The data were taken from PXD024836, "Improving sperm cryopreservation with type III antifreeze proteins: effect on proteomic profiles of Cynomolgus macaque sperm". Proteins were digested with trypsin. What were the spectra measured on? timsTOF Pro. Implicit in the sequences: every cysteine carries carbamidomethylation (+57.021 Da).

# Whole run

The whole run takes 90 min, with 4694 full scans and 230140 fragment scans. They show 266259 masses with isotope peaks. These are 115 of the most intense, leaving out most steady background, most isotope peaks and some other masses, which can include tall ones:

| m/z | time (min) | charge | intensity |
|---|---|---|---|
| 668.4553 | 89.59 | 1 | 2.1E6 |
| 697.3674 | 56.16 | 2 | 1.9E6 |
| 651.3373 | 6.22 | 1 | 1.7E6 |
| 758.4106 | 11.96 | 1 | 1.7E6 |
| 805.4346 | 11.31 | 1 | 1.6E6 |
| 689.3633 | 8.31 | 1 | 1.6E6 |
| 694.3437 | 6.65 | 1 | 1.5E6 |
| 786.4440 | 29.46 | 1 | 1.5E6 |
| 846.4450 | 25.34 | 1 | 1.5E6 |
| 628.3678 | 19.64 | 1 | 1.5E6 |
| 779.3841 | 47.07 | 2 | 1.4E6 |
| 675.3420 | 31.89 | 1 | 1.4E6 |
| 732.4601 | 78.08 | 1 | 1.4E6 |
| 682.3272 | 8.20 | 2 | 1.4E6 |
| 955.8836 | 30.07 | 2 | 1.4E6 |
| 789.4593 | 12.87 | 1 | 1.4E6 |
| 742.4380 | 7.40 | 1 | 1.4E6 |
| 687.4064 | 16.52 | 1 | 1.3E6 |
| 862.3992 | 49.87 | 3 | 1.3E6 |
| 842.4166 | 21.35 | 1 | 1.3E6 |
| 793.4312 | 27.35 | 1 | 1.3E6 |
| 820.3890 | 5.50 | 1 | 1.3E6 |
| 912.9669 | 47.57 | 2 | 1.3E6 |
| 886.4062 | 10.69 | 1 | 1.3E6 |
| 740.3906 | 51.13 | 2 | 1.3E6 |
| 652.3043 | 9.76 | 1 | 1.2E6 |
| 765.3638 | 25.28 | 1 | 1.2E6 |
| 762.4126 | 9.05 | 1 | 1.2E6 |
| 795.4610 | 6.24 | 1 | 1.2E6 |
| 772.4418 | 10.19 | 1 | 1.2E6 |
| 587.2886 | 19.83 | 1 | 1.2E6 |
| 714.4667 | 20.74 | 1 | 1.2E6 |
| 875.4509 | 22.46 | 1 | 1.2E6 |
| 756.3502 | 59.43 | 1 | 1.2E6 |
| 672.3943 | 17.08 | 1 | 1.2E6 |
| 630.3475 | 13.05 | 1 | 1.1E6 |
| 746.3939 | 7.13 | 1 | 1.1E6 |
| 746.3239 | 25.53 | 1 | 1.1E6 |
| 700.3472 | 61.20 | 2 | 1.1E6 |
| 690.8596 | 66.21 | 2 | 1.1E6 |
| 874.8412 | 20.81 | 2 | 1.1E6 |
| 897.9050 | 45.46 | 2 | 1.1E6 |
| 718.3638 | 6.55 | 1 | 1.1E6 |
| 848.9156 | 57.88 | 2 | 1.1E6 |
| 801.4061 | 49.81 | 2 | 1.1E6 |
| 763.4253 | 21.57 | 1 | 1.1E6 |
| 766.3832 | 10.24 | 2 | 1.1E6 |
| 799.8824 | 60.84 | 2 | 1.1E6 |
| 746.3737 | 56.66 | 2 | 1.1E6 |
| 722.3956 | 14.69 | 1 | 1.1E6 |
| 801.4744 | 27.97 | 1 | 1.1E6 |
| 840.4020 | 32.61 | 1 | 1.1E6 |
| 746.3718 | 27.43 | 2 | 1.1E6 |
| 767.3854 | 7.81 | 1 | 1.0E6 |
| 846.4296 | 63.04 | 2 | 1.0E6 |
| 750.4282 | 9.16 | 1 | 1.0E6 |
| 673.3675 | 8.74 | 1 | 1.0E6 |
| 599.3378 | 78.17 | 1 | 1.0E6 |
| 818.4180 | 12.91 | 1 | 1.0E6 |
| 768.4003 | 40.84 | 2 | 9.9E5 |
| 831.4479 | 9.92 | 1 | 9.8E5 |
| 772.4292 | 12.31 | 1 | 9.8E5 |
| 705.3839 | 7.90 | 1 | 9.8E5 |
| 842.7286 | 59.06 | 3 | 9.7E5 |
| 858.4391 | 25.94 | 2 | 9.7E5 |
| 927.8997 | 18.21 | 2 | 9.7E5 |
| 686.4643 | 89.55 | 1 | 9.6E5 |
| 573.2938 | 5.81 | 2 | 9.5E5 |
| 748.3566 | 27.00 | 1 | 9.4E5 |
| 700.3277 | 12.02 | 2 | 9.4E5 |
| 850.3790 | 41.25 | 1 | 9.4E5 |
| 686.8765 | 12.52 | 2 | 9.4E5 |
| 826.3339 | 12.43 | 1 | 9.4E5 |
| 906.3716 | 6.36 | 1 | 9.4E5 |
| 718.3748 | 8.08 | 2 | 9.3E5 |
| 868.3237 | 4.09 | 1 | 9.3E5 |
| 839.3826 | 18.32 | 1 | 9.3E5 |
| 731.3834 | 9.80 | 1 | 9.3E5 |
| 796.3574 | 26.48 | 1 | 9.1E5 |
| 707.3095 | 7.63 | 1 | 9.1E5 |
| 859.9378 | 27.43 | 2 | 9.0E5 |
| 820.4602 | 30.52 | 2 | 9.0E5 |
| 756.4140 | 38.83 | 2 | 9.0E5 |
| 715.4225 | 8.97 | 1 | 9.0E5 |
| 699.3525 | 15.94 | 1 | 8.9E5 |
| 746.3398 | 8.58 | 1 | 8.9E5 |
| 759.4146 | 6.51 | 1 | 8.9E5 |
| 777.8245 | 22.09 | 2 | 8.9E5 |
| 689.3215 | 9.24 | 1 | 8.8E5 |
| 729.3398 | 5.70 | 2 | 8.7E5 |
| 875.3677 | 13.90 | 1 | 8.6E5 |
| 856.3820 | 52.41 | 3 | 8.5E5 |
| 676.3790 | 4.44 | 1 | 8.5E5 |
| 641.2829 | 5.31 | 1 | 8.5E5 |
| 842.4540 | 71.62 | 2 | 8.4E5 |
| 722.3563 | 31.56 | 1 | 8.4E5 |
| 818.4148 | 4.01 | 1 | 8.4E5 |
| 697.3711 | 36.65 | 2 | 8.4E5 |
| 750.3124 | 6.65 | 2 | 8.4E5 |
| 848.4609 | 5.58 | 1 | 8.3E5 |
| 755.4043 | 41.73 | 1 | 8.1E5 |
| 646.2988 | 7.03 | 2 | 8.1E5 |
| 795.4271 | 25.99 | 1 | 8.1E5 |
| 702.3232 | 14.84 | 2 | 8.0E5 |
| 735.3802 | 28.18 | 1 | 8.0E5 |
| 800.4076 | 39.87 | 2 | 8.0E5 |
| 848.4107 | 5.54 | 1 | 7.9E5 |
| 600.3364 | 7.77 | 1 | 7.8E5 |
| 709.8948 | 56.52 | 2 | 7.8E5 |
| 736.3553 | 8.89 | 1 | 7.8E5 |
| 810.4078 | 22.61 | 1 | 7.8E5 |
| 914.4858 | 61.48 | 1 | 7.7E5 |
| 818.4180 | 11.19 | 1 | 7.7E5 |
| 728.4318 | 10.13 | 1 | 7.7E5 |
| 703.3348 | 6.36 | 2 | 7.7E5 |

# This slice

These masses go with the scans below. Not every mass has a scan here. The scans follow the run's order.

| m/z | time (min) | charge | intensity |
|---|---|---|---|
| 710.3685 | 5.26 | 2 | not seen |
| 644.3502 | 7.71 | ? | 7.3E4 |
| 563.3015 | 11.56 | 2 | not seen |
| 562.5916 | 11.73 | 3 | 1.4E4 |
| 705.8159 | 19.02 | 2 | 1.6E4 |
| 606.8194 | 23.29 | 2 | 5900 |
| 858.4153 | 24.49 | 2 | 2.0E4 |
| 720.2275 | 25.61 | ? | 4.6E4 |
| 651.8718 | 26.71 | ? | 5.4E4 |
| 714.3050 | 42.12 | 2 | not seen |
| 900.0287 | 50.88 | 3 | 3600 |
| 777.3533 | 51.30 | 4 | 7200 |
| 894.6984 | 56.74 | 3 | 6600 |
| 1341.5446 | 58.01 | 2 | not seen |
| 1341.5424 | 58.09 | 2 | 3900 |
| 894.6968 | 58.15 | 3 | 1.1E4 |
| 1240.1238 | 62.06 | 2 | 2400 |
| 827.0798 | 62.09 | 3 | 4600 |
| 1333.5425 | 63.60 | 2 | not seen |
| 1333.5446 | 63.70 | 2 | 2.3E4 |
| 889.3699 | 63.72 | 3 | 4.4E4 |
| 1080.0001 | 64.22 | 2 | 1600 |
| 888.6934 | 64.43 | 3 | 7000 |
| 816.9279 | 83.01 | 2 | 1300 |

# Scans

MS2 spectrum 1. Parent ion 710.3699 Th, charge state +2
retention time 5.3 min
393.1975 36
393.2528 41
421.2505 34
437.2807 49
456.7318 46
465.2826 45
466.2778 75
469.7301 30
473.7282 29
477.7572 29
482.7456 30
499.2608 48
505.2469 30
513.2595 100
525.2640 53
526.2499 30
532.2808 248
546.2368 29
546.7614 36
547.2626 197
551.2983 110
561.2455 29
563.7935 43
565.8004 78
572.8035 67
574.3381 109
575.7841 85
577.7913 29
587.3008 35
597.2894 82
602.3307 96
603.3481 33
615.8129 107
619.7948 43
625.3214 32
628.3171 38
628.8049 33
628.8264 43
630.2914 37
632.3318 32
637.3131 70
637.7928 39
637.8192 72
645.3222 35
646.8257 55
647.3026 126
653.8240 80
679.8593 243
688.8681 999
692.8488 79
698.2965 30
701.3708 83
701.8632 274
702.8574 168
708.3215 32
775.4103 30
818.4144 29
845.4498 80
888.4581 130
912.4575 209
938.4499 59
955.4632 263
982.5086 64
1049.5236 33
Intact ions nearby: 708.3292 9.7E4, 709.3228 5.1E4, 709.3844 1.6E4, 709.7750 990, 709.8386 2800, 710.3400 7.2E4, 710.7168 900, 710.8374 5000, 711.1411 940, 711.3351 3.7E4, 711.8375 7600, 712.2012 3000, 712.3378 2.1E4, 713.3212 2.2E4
Peak labels: y4 (532.2808), y5 (647.3026), y6 (818.4144), y7 (955.4632), y8++ (546.7614), y9++ (597.2894), y10++ (653.8240), b4 (465.2826), b5 (602.3307), b7 (888.4581), b8++ (513.2595), b10++ (637.3131), y5-NH3 (630.2914), y7-NH3 (938.4499), y7-NH3++ (469.7301), y10-NH3++ (645.3222), b9-H2O++ (577.7913), b10-H2O++ (628.3171), b10-NH3++ (628.8049), a4 (437.2807), a5 (574.3381), parent-H2O++ (701.3708), parent-NH3++ (701.8632), internal THHK(carb) (547.2626), internal HHK(carb)D (561.2455), b10++ isotope (637.8192)
Candidate sequences:
* LLTHHK(carb)DHFTK - good

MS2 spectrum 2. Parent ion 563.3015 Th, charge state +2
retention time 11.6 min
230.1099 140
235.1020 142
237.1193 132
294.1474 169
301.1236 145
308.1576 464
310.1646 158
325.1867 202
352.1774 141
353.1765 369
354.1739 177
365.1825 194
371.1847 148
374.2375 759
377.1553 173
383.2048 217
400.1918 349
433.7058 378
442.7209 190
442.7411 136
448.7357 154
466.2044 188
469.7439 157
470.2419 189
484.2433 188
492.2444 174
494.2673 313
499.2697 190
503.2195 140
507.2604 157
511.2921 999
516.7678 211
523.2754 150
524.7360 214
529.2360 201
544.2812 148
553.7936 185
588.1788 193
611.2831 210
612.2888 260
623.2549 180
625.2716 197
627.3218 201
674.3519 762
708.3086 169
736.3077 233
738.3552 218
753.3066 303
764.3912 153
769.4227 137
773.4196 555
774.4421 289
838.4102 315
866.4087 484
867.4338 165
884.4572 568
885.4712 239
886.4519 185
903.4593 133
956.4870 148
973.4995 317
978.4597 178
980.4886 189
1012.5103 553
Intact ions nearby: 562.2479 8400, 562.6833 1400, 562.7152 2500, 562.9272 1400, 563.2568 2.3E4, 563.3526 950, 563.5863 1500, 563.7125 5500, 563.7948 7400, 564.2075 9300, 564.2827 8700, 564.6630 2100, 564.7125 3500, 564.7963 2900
Peak labels: y3 (374.2375), y4 (511.2921), y5 (674.3519), y6 (773.4196), y7 (884.4572), y7++ (442.7209), y9 (1012.5103), b4 (353.1765), b8 (866.4087), b8++ (433.7058), y4-NH3 (494.2673), y7-NH3 (867.4338), y8-NH3++ (469.7439), a8 (838.4102), internal VYH (400.1918)
Candidate sequences:
* IGAE(-h2o)VYHNLK - good

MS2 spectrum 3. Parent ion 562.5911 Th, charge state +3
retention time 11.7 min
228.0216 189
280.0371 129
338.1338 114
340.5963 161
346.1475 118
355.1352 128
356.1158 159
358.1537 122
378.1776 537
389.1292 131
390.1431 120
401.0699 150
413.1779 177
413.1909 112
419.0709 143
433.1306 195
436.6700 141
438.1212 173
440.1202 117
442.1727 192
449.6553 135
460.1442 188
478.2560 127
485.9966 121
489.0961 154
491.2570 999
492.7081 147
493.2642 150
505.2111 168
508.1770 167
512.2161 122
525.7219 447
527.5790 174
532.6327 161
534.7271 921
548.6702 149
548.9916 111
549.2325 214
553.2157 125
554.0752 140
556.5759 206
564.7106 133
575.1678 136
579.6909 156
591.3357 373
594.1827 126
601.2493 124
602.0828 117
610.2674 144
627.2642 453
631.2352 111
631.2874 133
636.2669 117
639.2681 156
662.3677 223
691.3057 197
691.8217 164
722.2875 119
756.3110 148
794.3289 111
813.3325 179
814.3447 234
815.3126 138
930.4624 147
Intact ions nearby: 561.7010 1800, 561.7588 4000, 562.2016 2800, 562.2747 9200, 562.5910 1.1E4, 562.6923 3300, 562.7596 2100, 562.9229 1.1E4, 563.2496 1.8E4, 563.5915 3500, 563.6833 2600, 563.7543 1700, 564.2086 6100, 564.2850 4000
Peak labels: y3 (378.1776), y4 (491.2570), y9 (930.4624), b6 (627.2642), b7 (756.3110), b8 (813.3325)
Candidate sequences:
* SSEHVSEGET(-h2o)AVLACK - speculative
* SSEHVSEGE(-h2o)TAVLACK - speculative
Positional isomers that this scan does not fully resolve.

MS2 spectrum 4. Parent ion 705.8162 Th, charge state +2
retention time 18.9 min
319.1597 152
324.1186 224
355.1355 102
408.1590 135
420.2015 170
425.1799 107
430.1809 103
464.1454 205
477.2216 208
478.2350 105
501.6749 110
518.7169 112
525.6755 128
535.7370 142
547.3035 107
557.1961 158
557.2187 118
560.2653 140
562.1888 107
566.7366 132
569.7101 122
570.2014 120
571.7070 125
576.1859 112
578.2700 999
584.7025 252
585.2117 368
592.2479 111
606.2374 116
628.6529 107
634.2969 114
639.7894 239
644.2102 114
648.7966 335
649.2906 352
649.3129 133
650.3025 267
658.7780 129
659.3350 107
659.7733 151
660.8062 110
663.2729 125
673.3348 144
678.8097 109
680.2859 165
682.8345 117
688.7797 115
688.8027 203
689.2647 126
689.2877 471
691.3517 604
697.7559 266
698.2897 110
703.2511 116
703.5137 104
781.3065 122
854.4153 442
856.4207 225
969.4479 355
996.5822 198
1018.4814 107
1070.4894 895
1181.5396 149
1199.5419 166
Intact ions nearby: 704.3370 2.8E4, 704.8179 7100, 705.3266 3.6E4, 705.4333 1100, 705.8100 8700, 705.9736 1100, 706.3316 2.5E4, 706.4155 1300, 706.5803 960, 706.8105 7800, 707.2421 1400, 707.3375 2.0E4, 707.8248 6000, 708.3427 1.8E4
Peak labels: y3 (319.1597), y4 (420.2015), y5 (477.2216), y6 (578.2700), y7 (691.3517), y8 (854.4153), y9 (969.4479), y10 (1070.4894), y11 (1199.5419), y12++ (648.7966), b5 (557.2187), y6-H2O (560.2653), y7-H2O (673.3348), y11-H2O (1181.5396), y12-H2O++ (639.7894), b3-NH3 (324.1186), b6-NH3 (703.2511), internal PETDY (606.2374)
Candidate sequences:
* NPETDYLTGTDGK - firm

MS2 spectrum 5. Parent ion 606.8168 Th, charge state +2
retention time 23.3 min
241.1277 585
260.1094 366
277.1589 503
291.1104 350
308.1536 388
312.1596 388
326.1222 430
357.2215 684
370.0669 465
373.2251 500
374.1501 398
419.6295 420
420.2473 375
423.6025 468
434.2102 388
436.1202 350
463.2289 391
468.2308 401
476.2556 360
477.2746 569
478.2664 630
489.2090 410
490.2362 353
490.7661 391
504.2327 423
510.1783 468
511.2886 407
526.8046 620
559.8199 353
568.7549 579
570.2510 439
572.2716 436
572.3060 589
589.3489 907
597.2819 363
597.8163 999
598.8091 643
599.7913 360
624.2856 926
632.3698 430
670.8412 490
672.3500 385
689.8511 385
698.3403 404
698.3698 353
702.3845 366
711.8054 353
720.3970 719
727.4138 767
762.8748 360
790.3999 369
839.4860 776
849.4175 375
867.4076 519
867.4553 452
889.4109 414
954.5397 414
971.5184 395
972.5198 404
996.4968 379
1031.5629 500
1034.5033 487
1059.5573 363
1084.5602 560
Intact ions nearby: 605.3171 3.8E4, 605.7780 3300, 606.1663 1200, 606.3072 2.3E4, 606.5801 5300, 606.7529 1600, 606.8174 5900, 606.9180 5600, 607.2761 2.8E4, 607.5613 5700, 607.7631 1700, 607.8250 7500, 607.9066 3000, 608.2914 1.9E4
Peak labels: y5 (589.3489), y7 (839.4860), y7++ (420.2473), y8++ (477.2746), y9++ (526.8046), b2 (260.1094), b3 (374.1501), b5 (624.2856), parent-H2O++ (597.8163)
Candidate sequences:
* CVNLHIEISK - good

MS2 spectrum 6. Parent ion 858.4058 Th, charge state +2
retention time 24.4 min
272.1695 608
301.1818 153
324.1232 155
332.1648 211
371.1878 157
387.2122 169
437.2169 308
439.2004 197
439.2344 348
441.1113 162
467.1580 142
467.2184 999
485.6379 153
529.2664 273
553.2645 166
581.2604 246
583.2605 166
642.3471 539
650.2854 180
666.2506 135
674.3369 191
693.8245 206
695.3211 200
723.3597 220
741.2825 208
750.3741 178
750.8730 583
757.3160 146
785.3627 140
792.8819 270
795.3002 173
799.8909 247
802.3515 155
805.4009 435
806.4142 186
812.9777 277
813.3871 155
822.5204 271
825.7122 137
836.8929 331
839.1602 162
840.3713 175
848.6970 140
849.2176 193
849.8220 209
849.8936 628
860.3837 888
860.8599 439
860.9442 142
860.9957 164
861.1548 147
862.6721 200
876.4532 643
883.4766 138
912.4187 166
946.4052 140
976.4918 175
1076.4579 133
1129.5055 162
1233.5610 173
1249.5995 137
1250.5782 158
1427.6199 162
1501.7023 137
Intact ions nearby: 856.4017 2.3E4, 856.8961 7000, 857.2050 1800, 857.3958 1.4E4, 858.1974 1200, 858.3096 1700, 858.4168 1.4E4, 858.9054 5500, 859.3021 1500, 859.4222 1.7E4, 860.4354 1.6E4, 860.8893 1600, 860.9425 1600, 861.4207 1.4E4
Peak labels: y2 (272.1695), y4 (529.2664), y5 (642.3471), y6 (805.4009), y7 (876.4532), y10 (1249.5995), y11++ (693.8245), y12++ (750.3741), b4 (467.2184), b5 (581.2604), b6 (741.2825), b7 (840.3713), b12-NH3 (1427.6199), a5 (553.2645), parent-NH3++ (849.8936), internal IQE (371.1878)
Candidate sequences:
* TDLHNCVAYIQEPR - firm

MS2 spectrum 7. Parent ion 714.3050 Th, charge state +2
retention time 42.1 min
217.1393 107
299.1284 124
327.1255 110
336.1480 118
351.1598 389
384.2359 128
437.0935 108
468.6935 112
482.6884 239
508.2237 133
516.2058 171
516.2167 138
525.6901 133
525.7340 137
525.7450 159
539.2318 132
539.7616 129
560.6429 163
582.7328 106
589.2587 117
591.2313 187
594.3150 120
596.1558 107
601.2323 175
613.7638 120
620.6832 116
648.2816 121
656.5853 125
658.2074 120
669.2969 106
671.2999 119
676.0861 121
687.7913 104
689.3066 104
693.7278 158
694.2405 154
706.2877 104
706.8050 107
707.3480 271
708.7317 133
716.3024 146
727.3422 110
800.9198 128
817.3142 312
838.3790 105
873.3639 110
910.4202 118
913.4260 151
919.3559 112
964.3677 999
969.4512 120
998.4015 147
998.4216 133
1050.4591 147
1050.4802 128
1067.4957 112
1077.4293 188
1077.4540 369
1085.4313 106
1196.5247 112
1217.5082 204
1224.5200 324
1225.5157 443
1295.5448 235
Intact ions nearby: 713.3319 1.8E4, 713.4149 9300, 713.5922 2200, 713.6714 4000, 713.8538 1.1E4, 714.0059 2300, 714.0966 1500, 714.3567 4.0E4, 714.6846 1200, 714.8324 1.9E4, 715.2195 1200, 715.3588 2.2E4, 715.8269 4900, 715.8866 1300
Peak labels: y3 (351.1598), b5 (601.2323), b8 (964.3677), b8++ (482.6884), b9 (1077.4540), b9++ (539.2318), b10 (1224.5200), b11 (1295.5448), b11++ (648.2816), b7-H2O (817.3142), a10 (1196.5247), b10 isotope (1225.5157)
Candidate sequences:
* YQDHGFSEIFAN - tentative

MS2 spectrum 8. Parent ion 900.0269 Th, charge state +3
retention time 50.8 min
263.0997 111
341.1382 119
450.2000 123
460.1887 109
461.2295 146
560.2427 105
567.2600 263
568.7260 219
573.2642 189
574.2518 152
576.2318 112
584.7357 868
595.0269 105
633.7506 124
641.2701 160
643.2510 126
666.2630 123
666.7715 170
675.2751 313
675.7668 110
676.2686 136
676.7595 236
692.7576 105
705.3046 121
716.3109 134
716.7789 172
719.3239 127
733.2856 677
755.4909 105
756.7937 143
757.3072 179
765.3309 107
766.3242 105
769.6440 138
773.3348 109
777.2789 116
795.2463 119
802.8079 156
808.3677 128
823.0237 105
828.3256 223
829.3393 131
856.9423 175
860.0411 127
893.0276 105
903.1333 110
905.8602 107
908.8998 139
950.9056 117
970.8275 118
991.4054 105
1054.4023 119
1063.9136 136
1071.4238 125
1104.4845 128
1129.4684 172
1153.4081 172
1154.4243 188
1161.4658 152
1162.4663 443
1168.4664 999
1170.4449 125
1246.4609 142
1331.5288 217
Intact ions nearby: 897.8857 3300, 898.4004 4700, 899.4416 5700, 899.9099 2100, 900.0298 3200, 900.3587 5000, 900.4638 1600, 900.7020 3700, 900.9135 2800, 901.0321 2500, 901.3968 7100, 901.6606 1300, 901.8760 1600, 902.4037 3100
Peak labels: y4 (567.2600), y6 (828.3256), y8 (1071.4238), y9 (1168.4664), y9++ (584.7357), y10 (1331.5288), y10++ (666.2630), y11++ (716.7789), y12++ (773.3348), y19++ (1161.4658), b2 (263.0997), b5 (573.2642), b6 (733.2856), b10 (1153.4081), y8-NH3 (1054.4023), y9-NH3++ (576.2318), y19-CH4SO++ (1129.4684)
Candidate sequences:
* DFNPVCGTDM(ox)ITYPNECTLCM(ox)K - good

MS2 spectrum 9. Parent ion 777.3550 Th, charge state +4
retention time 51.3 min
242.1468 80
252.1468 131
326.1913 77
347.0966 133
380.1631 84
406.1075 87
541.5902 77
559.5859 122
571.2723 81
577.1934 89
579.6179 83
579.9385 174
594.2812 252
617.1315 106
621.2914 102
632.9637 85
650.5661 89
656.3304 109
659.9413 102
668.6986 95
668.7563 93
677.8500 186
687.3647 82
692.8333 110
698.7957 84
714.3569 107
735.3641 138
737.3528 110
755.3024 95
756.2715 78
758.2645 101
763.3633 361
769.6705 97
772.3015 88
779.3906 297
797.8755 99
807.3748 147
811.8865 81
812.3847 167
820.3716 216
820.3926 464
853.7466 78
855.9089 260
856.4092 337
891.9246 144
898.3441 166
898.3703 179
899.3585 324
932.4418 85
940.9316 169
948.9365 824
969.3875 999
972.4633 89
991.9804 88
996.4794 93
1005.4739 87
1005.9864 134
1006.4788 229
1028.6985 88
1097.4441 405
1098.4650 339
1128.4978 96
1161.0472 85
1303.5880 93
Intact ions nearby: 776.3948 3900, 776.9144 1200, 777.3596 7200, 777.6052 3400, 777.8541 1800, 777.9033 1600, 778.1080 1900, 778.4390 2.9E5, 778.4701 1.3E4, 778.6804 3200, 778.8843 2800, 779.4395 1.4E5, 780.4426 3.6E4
Peak labels: y7 (898.3441), y8 (969.3875), y9 (1097.4441), y12++ (698.7957), b5 (594.2812), b14++ (763.3633), b15++ (820.3926), b16++ (855.9089), b18++ (948.9365), b18+++ (632.9637), b19++ (1005.4739), b19-H2O++ (996.4794), b22-NH3++ (1161.0472), internal LQ (242.1468), internal CDA (347.0966), b16++ isotope (856.4092)
Candidate sequences:
* HIDIDPNNAHILDGNAADLQAECDAFEK - good

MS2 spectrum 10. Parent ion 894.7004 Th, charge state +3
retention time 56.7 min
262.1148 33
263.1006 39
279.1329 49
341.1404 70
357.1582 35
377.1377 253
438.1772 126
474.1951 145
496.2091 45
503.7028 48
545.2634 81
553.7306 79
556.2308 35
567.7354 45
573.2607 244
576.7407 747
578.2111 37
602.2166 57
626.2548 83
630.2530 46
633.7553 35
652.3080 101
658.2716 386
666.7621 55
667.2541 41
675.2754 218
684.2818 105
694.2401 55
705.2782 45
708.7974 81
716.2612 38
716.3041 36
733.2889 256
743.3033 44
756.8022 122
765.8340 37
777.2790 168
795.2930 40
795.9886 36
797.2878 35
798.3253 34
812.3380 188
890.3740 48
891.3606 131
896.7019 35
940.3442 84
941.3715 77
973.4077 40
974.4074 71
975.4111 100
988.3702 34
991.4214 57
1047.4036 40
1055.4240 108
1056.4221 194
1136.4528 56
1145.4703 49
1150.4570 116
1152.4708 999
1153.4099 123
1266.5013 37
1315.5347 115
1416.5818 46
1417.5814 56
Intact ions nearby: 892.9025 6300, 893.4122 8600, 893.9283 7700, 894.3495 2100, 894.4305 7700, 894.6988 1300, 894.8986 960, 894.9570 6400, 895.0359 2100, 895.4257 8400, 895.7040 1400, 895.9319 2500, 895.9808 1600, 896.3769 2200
Against scan 8, the neutral mass is about 15.98 Da lighter. The peaks in common include that scan's b2, b5, b6 and b10. Moved by the same mass, divided by the ion's charge: scan 8's y6 to 812.3380, y8 to 1055.4240, y9 to 1152.4708, y9++ to 576.7407, y10 to 1315.5347.
Peak labels: y3 (438.1772), y5 (652.3080), y6 (812.3380), y7 (941.3715), y8 (1055.4240), y9 (1152.4708), y9++ (576.7407), y10 (1315.5347), y10++ (658.2716), y11 (1416.5818), y11++ (708.7974), y16++ (975.4111), b2 (263.1006), b3 (377.1377), b4 (474.1951), b5 (573.2607), b6 (733.2889), b8 (891.3606), b10 (1153.4099), b11 (1266.5013), y9-H2O++ (567.7354), b5-NH3 (556.2308), b6-NH3 (716.2612), b9-H2O (988.3702), a5 (545.2634), internal FN (262.1148), internal PNE (341.1404), internal PVC (357.1582), internal PNECT (602.2166), internal PVCGTD (630.2530), y11 isotope (1417.5814)
Candidate sequences:
* DFNPVCGTDM(ox)ITYPNECTLCMK - firm

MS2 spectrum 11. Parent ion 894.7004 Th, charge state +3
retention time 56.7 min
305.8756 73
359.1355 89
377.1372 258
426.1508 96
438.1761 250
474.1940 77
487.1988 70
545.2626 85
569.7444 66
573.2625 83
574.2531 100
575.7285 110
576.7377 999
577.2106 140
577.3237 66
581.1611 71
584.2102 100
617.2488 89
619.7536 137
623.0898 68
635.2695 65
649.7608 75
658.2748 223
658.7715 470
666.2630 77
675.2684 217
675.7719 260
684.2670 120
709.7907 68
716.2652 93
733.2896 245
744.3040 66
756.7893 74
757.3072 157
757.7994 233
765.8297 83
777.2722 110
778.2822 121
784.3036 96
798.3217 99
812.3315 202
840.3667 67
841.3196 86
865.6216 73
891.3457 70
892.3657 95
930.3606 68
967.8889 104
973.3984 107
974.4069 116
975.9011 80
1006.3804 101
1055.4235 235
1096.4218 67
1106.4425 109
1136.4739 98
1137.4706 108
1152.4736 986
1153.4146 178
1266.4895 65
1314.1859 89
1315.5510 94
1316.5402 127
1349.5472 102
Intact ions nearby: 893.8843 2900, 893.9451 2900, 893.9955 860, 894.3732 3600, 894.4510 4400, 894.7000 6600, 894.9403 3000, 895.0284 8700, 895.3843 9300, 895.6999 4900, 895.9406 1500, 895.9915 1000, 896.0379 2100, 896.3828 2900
Same precursor as scan 10 and at about the same time. Recurring here: scan 10's b11, y3, y6, y8, y9, y9++, y10 and y10++.
Peak labels: y3 (438.1761), y6 (812.3315), y8 (1055.4235), y9 (1152.4736), y9++ (576.7377), y10 (1315.5510), y10++ (658.2748), b3 (377.1372), b4 (474.1940), b5 (573.2625), b6 (733.2896), b8 (891.3457), b9 (1006.3804), b10 (1153.4146), b11 (1266.4895), y10-NH3++ (649.7608), y18-NH3++ (1096.4218), b3-H2O (359.1355), b6-NH3 (716.2652), b12-H2O (1349.5472), a5 (545.2626)
Candidate sequences:
* DFNPVCGTDM(ox)ITYPNECTLCMK - firm

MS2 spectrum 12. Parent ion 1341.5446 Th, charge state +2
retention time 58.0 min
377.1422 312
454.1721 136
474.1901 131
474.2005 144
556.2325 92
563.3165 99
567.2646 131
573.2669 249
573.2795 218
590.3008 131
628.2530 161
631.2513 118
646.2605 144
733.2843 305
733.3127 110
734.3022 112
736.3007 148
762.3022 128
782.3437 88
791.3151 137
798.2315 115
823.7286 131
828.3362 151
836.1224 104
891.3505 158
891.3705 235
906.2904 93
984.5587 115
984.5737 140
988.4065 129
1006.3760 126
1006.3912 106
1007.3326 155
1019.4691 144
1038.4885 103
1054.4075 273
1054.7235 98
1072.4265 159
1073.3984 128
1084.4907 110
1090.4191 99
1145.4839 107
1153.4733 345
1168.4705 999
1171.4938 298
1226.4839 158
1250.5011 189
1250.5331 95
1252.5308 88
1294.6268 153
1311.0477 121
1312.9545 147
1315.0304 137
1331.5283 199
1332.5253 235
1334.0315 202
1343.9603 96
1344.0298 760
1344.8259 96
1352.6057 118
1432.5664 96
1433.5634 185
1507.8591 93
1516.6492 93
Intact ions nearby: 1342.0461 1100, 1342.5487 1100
Same neutral mass as scan 10, at another charge. A modification may sit on another residue here, which would move the fragments between the two sites. Recurring here: scan 10's b3, b4, b5, b6 and b8.
Peak labels: y3 (454.1721), y4 (567.2646), y6 (828.3362), y9 (1168.4705), y10 (1331.5283), y11 (1432.5664), y19++ (1153.4733), b3 (377.1422), b4 (474.2005), b5 (573.2669), b6 (733.2843), b8 (891.3705), b9 (1006.3912), b11 (1250.5331), y8-NH3 (1054.4075), b5-NH3 (556.2325), parent-H2O++ (1332.5253)
Candidate sequences:
* DFNPVCGTDMITYPNECTLCM(ox)K - firm

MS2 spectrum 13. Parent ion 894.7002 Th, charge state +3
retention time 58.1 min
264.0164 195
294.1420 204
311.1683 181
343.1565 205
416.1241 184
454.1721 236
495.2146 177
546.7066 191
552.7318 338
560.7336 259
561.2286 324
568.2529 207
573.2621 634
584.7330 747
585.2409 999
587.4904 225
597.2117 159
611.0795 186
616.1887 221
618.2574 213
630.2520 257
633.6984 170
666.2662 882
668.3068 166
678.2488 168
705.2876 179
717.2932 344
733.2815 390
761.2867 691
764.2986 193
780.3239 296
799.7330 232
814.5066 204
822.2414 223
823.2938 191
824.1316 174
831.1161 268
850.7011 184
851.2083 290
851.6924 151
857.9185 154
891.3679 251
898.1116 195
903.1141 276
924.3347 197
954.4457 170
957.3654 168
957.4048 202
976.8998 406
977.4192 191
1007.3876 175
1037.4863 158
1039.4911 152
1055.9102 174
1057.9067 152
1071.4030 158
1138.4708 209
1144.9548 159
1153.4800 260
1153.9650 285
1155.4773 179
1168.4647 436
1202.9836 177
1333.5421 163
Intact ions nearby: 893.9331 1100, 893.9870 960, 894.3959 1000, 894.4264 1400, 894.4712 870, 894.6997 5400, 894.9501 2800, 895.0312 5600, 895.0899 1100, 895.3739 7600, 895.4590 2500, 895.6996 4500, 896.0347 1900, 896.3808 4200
The same precursor as scan 10. A modification may sit on another residue here, which would move the fragments between the two sites. Recurring here: that scan's b5, b6 and b8.
Peak labels: y2 (294.1420), y3 (454.1721), y5 (668.3068), y7 (957.3654), y8 (1071.4030), y9 (1168.4647), y9++ (584.7330), y10++ (666.2662), y19++ (1153.4800), b5 (573.2621), b6 (733.2815), b8 (891.3679), y19-NH3++ (1144.9548), b12-H2O (1333.5421), internal NPV (311.1683), internal PVCGTD (630.2520)
Candidate sequences:
* DFNPVCGTDMITYPNECTLCM(ox)K - good

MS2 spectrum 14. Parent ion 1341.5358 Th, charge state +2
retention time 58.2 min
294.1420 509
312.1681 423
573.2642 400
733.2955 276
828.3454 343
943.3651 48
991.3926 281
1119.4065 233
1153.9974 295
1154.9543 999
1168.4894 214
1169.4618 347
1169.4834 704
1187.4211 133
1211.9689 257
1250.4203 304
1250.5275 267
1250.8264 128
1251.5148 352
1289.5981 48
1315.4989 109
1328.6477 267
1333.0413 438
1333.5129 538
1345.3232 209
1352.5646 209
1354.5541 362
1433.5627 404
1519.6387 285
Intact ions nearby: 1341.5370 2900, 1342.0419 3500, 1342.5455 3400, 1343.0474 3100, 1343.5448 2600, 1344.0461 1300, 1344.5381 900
The same precursor as scan 12 and at about the same time. Recurring here: that scan's b5, b6, b11, y6 and y9.
Peak labels: y6 (828.3454), y9 (1168.4894), b5 (573.2642), b6 (733.2955), b11 (1250.5275), b10-H2O (1119.4065), parent-NH3++ (1333.0413)
Candidate sequences:
* DFNPVCGTDMITYPNECTLCM(ox)K - tentative

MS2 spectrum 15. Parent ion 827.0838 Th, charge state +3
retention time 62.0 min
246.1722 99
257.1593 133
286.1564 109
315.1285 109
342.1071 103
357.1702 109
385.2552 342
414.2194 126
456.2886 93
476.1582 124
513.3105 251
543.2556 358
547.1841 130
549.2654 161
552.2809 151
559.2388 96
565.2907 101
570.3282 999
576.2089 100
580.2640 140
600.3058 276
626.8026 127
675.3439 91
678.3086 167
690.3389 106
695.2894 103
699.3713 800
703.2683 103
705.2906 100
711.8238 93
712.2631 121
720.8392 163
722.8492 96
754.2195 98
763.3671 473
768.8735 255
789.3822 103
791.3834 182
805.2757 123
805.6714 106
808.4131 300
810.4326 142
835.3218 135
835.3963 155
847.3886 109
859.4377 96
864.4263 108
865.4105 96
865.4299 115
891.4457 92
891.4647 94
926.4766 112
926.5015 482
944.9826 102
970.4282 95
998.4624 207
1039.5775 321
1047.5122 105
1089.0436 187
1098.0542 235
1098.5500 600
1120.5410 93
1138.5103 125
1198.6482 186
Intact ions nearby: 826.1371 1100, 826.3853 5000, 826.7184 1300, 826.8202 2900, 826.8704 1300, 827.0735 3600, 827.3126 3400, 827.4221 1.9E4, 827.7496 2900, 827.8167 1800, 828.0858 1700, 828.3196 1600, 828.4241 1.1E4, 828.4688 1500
Peak labels: y3 (385.2552), y4 (456.2886), y5 (513.3105), y5++ (257.1593), y6 (570.3282), y7 (699.3713), y8++ (414.2194), y9 (926.5015), y10 (1039.5775), y16++ (808.4131), y21++ (1098.0542), b7 (600.3058), b8 (763.3671), b9 (864.4263), y21-H2O++ (1089.0436), internal QEG (315.1285), b9 isotope (865.4299), y21++ isotope (1098.5500)
Candidate sequences:
* GAGVPAFYTPTGYGTLVQEGGAPIR - firm

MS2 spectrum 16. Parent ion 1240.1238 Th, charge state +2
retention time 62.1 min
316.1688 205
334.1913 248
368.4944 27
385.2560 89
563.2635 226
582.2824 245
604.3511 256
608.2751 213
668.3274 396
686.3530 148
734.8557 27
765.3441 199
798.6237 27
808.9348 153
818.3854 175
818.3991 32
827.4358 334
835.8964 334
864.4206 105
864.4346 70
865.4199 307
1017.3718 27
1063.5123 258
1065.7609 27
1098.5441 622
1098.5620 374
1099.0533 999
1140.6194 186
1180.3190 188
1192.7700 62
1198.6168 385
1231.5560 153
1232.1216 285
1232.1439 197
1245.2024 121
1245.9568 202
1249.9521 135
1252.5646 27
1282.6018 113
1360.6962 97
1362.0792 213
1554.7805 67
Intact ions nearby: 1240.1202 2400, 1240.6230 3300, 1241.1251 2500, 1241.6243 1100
Peak labels: y3 (385.2560), y8 (827.4358), y11 (1140.6194), y13 (1360.6962), b9 (864.4206), b13 (1282.6018)
Candidate sequences:
* GAGVPAFYTPTGYGTLVQEGGAPIR - tentative

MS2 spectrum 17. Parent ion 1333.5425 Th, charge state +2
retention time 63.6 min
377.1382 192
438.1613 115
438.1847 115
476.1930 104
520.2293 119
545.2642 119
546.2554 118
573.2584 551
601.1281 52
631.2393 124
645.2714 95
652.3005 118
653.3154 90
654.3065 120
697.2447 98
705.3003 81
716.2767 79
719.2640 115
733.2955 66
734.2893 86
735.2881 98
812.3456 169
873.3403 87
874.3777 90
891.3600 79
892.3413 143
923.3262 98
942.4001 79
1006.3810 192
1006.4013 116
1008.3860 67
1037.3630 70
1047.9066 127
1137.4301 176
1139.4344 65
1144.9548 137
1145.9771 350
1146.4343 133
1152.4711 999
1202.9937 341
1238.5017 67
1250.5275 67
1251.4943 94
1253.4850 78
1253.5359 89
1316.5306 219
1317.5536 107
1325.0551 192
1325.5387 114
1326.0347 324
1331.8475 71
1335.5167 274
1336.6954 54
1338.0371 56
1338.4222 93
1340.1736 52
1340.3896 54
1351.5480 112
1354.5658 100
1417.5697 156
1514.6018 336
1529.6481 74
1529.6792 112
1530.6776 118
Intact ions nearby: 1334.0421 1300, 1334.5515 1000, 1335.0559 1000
Compared with scan 12, the neutral mass is about 16.00 Da lighter. Shared peaks include that scan's b3, b5, b6, b8, b9 and b11. Shifted by that mass: scan 12's y6 to 812.3456, y9 to 1152.4711.
Peak labels: y3 (438.1847), y6 (812.3456), y9 (1152.4711), y12 (1529.6792), b3 (377.1382), b5 (573.2584), b6 (733.2955), b8 (891.3600), b9 (1006.4013), b10 (1137.4301), b11 (1250.5275), b12 (1351.5480), b13 (1514.6018), b6-NH3 (716.2767), b8-H2O (873.3403), a6 (705.3003), parent-NH3++ (1325.0551), y12 isotope (1530.6776)
Candidate sequences:
* DFNPVCGTDMITYPNECTLCMK - firm

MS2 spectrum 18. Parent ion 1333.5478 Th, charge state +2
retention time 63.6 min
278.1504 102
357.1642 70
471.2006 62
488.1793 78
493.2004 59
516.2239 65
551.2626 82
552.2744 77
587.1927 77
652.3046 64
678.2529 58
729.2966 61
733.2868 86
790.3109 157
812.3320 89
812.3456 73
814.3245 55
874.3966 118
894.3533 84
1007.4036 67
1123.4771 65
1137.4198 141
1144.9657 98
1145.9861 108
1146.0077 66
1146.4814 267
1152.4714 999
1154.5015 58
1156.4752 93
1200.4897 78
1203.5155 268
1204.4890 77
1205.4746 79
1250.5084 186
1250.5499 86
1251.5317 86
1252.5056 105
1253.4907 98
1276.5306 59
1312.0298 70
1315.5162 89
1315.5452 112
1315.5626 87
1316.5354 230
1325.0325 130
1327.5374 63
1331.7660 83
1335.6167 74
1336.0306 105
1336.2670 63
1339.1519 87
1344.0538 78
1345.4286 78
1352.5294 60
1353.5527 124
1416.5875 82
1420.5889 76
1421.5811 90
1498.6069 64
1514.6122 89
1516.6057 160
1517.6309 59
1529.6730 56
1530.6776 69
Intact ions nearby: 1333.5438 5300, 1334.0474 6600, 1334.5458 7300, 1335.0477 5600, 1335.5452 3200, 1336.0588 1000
The same precursor as scan 17 and at about the same time. Recurring here: scan 17's b6, b10, b11, b13, y6, y9 and y12.
Peak labels: y2 (278.1504), y4 (551.2626), y5 (652.3046), y6 (812.3456), y9 (1152.4714), y10 (1315.5452), y11 (1416.5875), y12 (1529.6730), b6 (733.2868), b7 (790.3109), b10 (1137.4198), b11 (1250.5084), b13 (1514.6122), parent-NH3++ (1325.0325), internal NPVC (471.2006), y12 isotope (1530.6776)
Candidate sequences:
* DFNPVCGTDMITYPNECTLCMK - good

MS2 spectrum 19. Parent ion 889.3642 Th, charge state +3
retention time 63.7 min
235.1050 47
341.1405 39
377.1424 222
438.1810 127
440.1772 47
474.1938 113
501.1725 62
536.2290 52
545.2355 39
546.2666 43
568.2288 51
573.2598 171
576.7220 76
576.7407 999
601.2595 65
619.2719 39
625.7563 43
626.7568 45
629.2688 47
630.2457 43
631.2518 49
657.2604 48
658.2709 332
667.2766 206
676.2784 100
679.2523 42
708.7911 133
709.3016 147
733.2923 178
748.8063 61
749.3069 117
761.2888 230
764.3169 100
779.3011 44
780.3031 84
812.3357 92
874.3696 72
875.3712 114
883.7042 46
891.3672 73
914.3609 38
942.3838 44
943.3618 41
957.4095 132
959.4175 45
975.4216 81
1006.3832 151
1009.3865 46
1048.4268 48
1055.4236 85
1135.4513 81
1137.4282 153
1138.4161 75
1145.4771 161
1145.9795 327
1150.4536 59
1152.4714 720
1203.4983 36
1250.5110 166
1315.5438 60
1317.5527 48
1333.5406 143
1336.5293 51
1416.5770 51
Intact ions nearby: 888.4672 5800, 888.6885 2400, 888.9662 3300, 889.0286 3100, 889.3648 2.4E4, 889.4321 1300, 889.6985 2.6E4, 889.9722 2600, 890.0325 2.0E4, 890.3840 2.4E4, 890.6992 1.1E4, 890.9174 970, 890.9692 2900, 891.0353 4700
Same neutral mass as scan 17, in a different charge state and at about the same time. The peaks in common include that scan's b6, b8, b9, b10, b11, y3, y6 and y9.
Peak labels: y3 (438.1810), y6 (812.3357), y8 (1055.4236), y9 (1152.4714), y9++ (576.7407), y10 (1315.5438), y10++ (658.2709), y11 (1416.5770), y11++ (708.7911), y19++ (1145.4771), b3 (377.1424), b4 (474.1938), b5 (573.2598), b6 (733.2923), b8 (891.3672), b9 (1006.3832), b10 (1137.4282), b11 (1250.5110), y9-NH3 (1135.4513), y9-NH3++ (568.2288), b12-H2O (1333.5406), a2 (235.1050), internal PNE (341.1405), internal PNEC (501.1725), internal PVCGTD (630.2457), y19++ isotope (1145.9795)
Candidate sequences:
* DFNPVCGTDMITYPNECTLCMK - firm

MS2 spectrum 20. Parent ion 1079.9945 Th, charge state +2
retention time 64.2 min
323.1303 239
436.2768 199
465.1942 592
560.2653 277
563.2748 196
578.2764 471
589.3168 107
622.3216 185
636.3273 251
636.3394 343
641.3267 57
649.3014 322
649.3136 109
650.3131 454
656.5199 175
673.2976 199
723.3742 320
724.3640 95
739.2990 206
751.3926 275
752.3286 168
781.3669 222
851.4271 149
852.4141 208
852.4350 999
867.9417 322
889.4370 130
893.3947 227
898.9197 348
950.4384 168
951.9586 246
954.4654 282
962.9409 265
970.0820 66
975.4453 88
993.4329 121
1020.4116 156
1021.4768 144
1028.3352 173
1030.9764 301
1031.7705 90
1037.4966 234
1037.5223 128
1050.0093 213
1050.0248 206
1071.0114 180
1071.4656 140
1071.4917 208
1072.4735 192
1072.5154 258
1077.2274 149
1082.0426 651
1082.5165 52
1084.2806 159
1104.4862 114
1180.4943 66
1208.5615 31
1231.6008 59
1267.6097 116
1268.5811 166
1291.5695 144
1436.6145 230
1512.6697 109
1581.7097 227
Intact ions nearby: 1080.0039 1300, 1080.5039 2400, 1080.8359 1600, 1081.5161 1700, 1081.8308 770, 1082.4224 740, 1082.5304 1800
Peak labels: y5 (636.3394), y6 (723.3742), y7 (851.4271), y8 (1037.4966), y10 (1267.6097), y13 (1581.7097), y16++ (962.9409), b4 (465.1942), b5 (578.2764), b6 (649.3136), b9 (993.4329), b12 (1436.6145), b5-H2O (560.2653), b9-H2O (975.4453), b10-H2O (1104.4862), parent-NH3++ (1071.4917)
Candidate sequences:
* SFETLADQTEWQSSNLFR - firm

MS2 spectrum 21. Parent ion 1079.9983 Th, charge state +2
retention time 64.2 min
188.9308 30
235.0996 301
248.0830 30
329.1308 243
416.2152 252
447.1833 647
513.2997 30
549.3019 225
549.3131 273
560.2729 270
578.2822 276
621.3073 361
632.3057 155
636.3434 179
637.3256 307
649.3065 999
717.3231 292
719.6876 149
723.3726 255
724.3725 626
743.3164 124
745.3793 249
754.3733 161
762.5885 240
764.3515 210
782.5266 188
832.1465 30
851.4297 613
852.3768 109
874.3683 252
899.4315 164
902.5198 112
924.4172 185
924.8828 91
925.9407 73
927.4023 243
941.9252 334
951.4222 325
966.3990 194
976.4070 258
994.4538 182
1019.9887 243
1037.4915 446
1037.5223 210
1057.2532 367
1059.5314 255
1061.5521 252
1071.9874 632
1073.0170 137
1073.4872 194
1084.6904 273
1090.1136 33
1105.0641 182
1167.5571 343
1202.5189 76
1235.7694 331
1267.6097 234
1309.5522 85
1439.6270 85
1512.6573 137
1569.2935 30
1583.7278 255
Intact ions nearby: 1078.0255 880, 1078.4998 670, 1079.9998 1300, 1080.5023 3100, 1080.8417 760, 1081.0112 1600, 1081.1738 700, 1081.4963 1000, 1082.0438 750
Same precursor as scan 20 and at about the same time. Recurring here: scan 20's b5, b6, y5, y6, y7 and y10.
Peak labels: y4 (549.3131), y5 (636.3434), y6 (723.3726), y7 (851.4297), y8 (1037.5223), y10 (1267.6097), b5 (578.2822), b6 (649.3065), b7 (764.3515), b4-H2O (447.1833), b5-H2O (560.2729), b9-NH3 (976.4070)
Candidate sequences:
* SFETLADQTEWQSSNLFR - firm

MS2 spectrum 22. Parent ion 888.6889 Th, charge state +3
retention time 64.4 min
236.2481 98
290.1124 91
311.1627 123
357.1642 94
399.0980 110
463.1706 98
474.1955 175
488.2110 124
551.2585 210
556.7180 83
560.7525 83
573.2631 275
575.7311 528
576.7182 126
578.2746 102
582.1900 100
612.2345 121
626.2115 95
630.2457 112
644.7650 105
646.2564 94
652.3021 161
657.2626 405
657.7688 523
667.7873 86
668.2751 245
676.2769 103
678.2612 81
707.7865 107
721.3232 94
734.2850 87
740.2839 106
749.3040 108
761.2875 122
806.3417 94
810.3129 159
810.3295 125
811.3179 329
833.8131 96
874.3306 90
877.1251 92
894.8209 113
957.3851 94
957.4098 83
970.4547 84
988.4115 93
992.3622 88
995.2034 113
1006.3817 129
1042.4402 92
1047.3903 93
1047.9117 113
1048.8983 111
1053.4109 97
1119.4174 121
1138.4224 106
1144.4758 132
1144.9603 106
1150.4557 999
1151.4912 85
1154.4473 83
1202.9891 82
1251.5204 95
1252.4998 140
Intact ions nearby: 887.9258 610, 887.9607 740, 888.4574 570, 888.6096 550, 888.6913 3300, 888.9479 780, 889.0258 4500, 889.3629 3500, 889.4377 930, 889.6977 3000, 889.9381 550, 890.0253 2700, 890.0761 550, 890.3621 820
Peak labels: y6 (810.3295), y8 (1053.4109), y9 (1150.4557), y9++ (575.7311), y10++ (657.2626), y11++ (707.7865), y19++ (1144.4758), b4 (474.1955), b5 (573.2631), b9 (1006.3817), y16-H2O++ (957.4098), b8-NH3 (874.3306), b10-H2O (1119.4174), internal PVCGTD (630.2457), y10++ isotope (657.7688)
Candidate sequences:
* DFNPVCGTDMITYPNECT(-h2o)LCM(ox)K - speculative

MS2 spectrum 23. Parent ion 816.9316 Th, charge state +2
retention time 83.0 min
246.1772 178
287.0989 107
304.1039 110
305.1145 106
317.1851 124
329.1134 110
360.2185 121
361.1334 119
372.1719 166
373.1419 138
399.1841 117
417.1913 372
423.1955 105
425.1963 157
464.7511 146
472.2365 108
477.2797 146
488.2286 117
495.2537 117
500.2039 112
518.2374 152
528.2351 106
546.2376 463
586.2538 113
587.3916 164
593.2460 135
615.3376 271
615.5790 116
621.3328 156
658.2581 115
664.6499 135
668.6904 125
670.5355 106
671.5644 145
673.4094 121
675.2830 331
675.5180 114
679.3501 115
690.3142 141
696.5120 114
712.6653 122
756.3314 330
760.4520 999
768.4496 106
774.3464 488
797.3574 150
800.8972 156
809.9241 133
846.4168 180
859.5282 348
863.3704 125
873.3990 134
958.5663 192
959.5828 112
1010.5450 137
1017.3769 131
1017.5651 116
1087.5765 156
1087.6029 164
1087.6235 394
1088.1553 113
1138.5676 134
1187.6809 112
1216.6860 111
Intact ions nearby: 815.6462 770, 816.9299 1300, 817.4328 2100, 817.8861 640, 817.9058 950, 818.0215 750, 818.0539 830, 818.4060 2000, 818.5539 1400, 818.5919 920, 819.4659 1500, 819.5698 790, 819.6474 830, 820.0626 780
Peak labels: y2 (246.1772), y3 (360.2185), y6 (673.4094), y7 (760.4520), y8 (859.5282), y10 (1087.6235), y11 (1216.6860), b4 (417.1913), b5 (546.2376), b6 (675.2830), b7 (774.3464), b8 (873.3990), b4-H2O (399.1841), b5-H2O (528.2351), b7-H2O (756.3314), internal LEE (372.1719)
Candidate sequences:
* STDLEEVVSSILNVK - firm

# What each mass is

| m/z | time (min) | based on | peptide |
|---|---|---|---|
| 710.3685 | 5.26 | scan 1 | LLTHHK(carb)DHFTK |
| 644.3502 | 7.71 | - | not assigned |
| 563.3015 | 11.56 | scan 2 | IGAE(-h2o)VYHNLK |
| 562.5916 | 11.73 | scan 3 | SSEHVSEGET(-h2o)AVLACK (only a guess) |
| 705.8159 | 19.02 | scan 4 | NPETDYLTGTDGK |
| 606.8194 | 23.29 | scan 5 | CVNLHIEISK |
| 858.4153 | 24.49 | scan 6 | TDLHNCVAYIQEPR |
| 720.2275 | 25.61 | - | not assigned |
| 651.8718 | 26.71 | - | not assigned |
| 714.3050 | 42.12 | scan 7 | YQDHGFSEIFAN (only a guess) |
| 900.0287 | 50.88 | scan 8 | DFNPVCGTDM(ox)ITYPNECTLCM(ox)K |
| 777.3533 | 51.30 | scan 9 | HIDIDPNNAHILDGNAADLQAECDAFEK |
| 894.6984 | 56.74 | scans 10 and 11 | DFNPVCGTDM(ox)ITYPNECTLCMK |
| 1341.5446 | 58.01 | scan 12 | DFNPVCGTDMITYPNECTLCM(ox)K |
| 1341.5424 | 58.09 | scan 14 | DFNPVCGTDMITYPNECTLCM(ox)K (uncertain) |
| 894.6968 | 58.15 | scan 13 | DFNPVCGTDMITYPNECTLCM(ox)K |
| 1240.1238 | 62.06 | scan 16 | GAGVPAFYTPTGYGTLVQEGGAPIR (uncertain) |
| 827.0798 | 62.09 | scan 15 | GAGVPAFYTPTGYGTLVQEGGAPIR |
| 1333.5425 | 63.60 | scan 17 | DFNPVCGTDMITYPNECTLCMK |
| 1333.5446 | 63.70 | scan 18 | DFNPVCGTDMITYPNECTLCMK |
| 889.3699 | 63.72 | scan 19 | DFNPVCGTDMITYPNECTLCMK |
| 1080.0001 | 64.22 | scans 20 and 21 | SFETLADQTEWQSSNLFR |
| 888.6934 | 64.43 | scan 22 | DFNPVCGTDMITYPNECT(-h2o)LCM(ox)K (only a guess) |
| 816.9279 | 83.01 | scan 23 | STDLEEVVSSILNVK |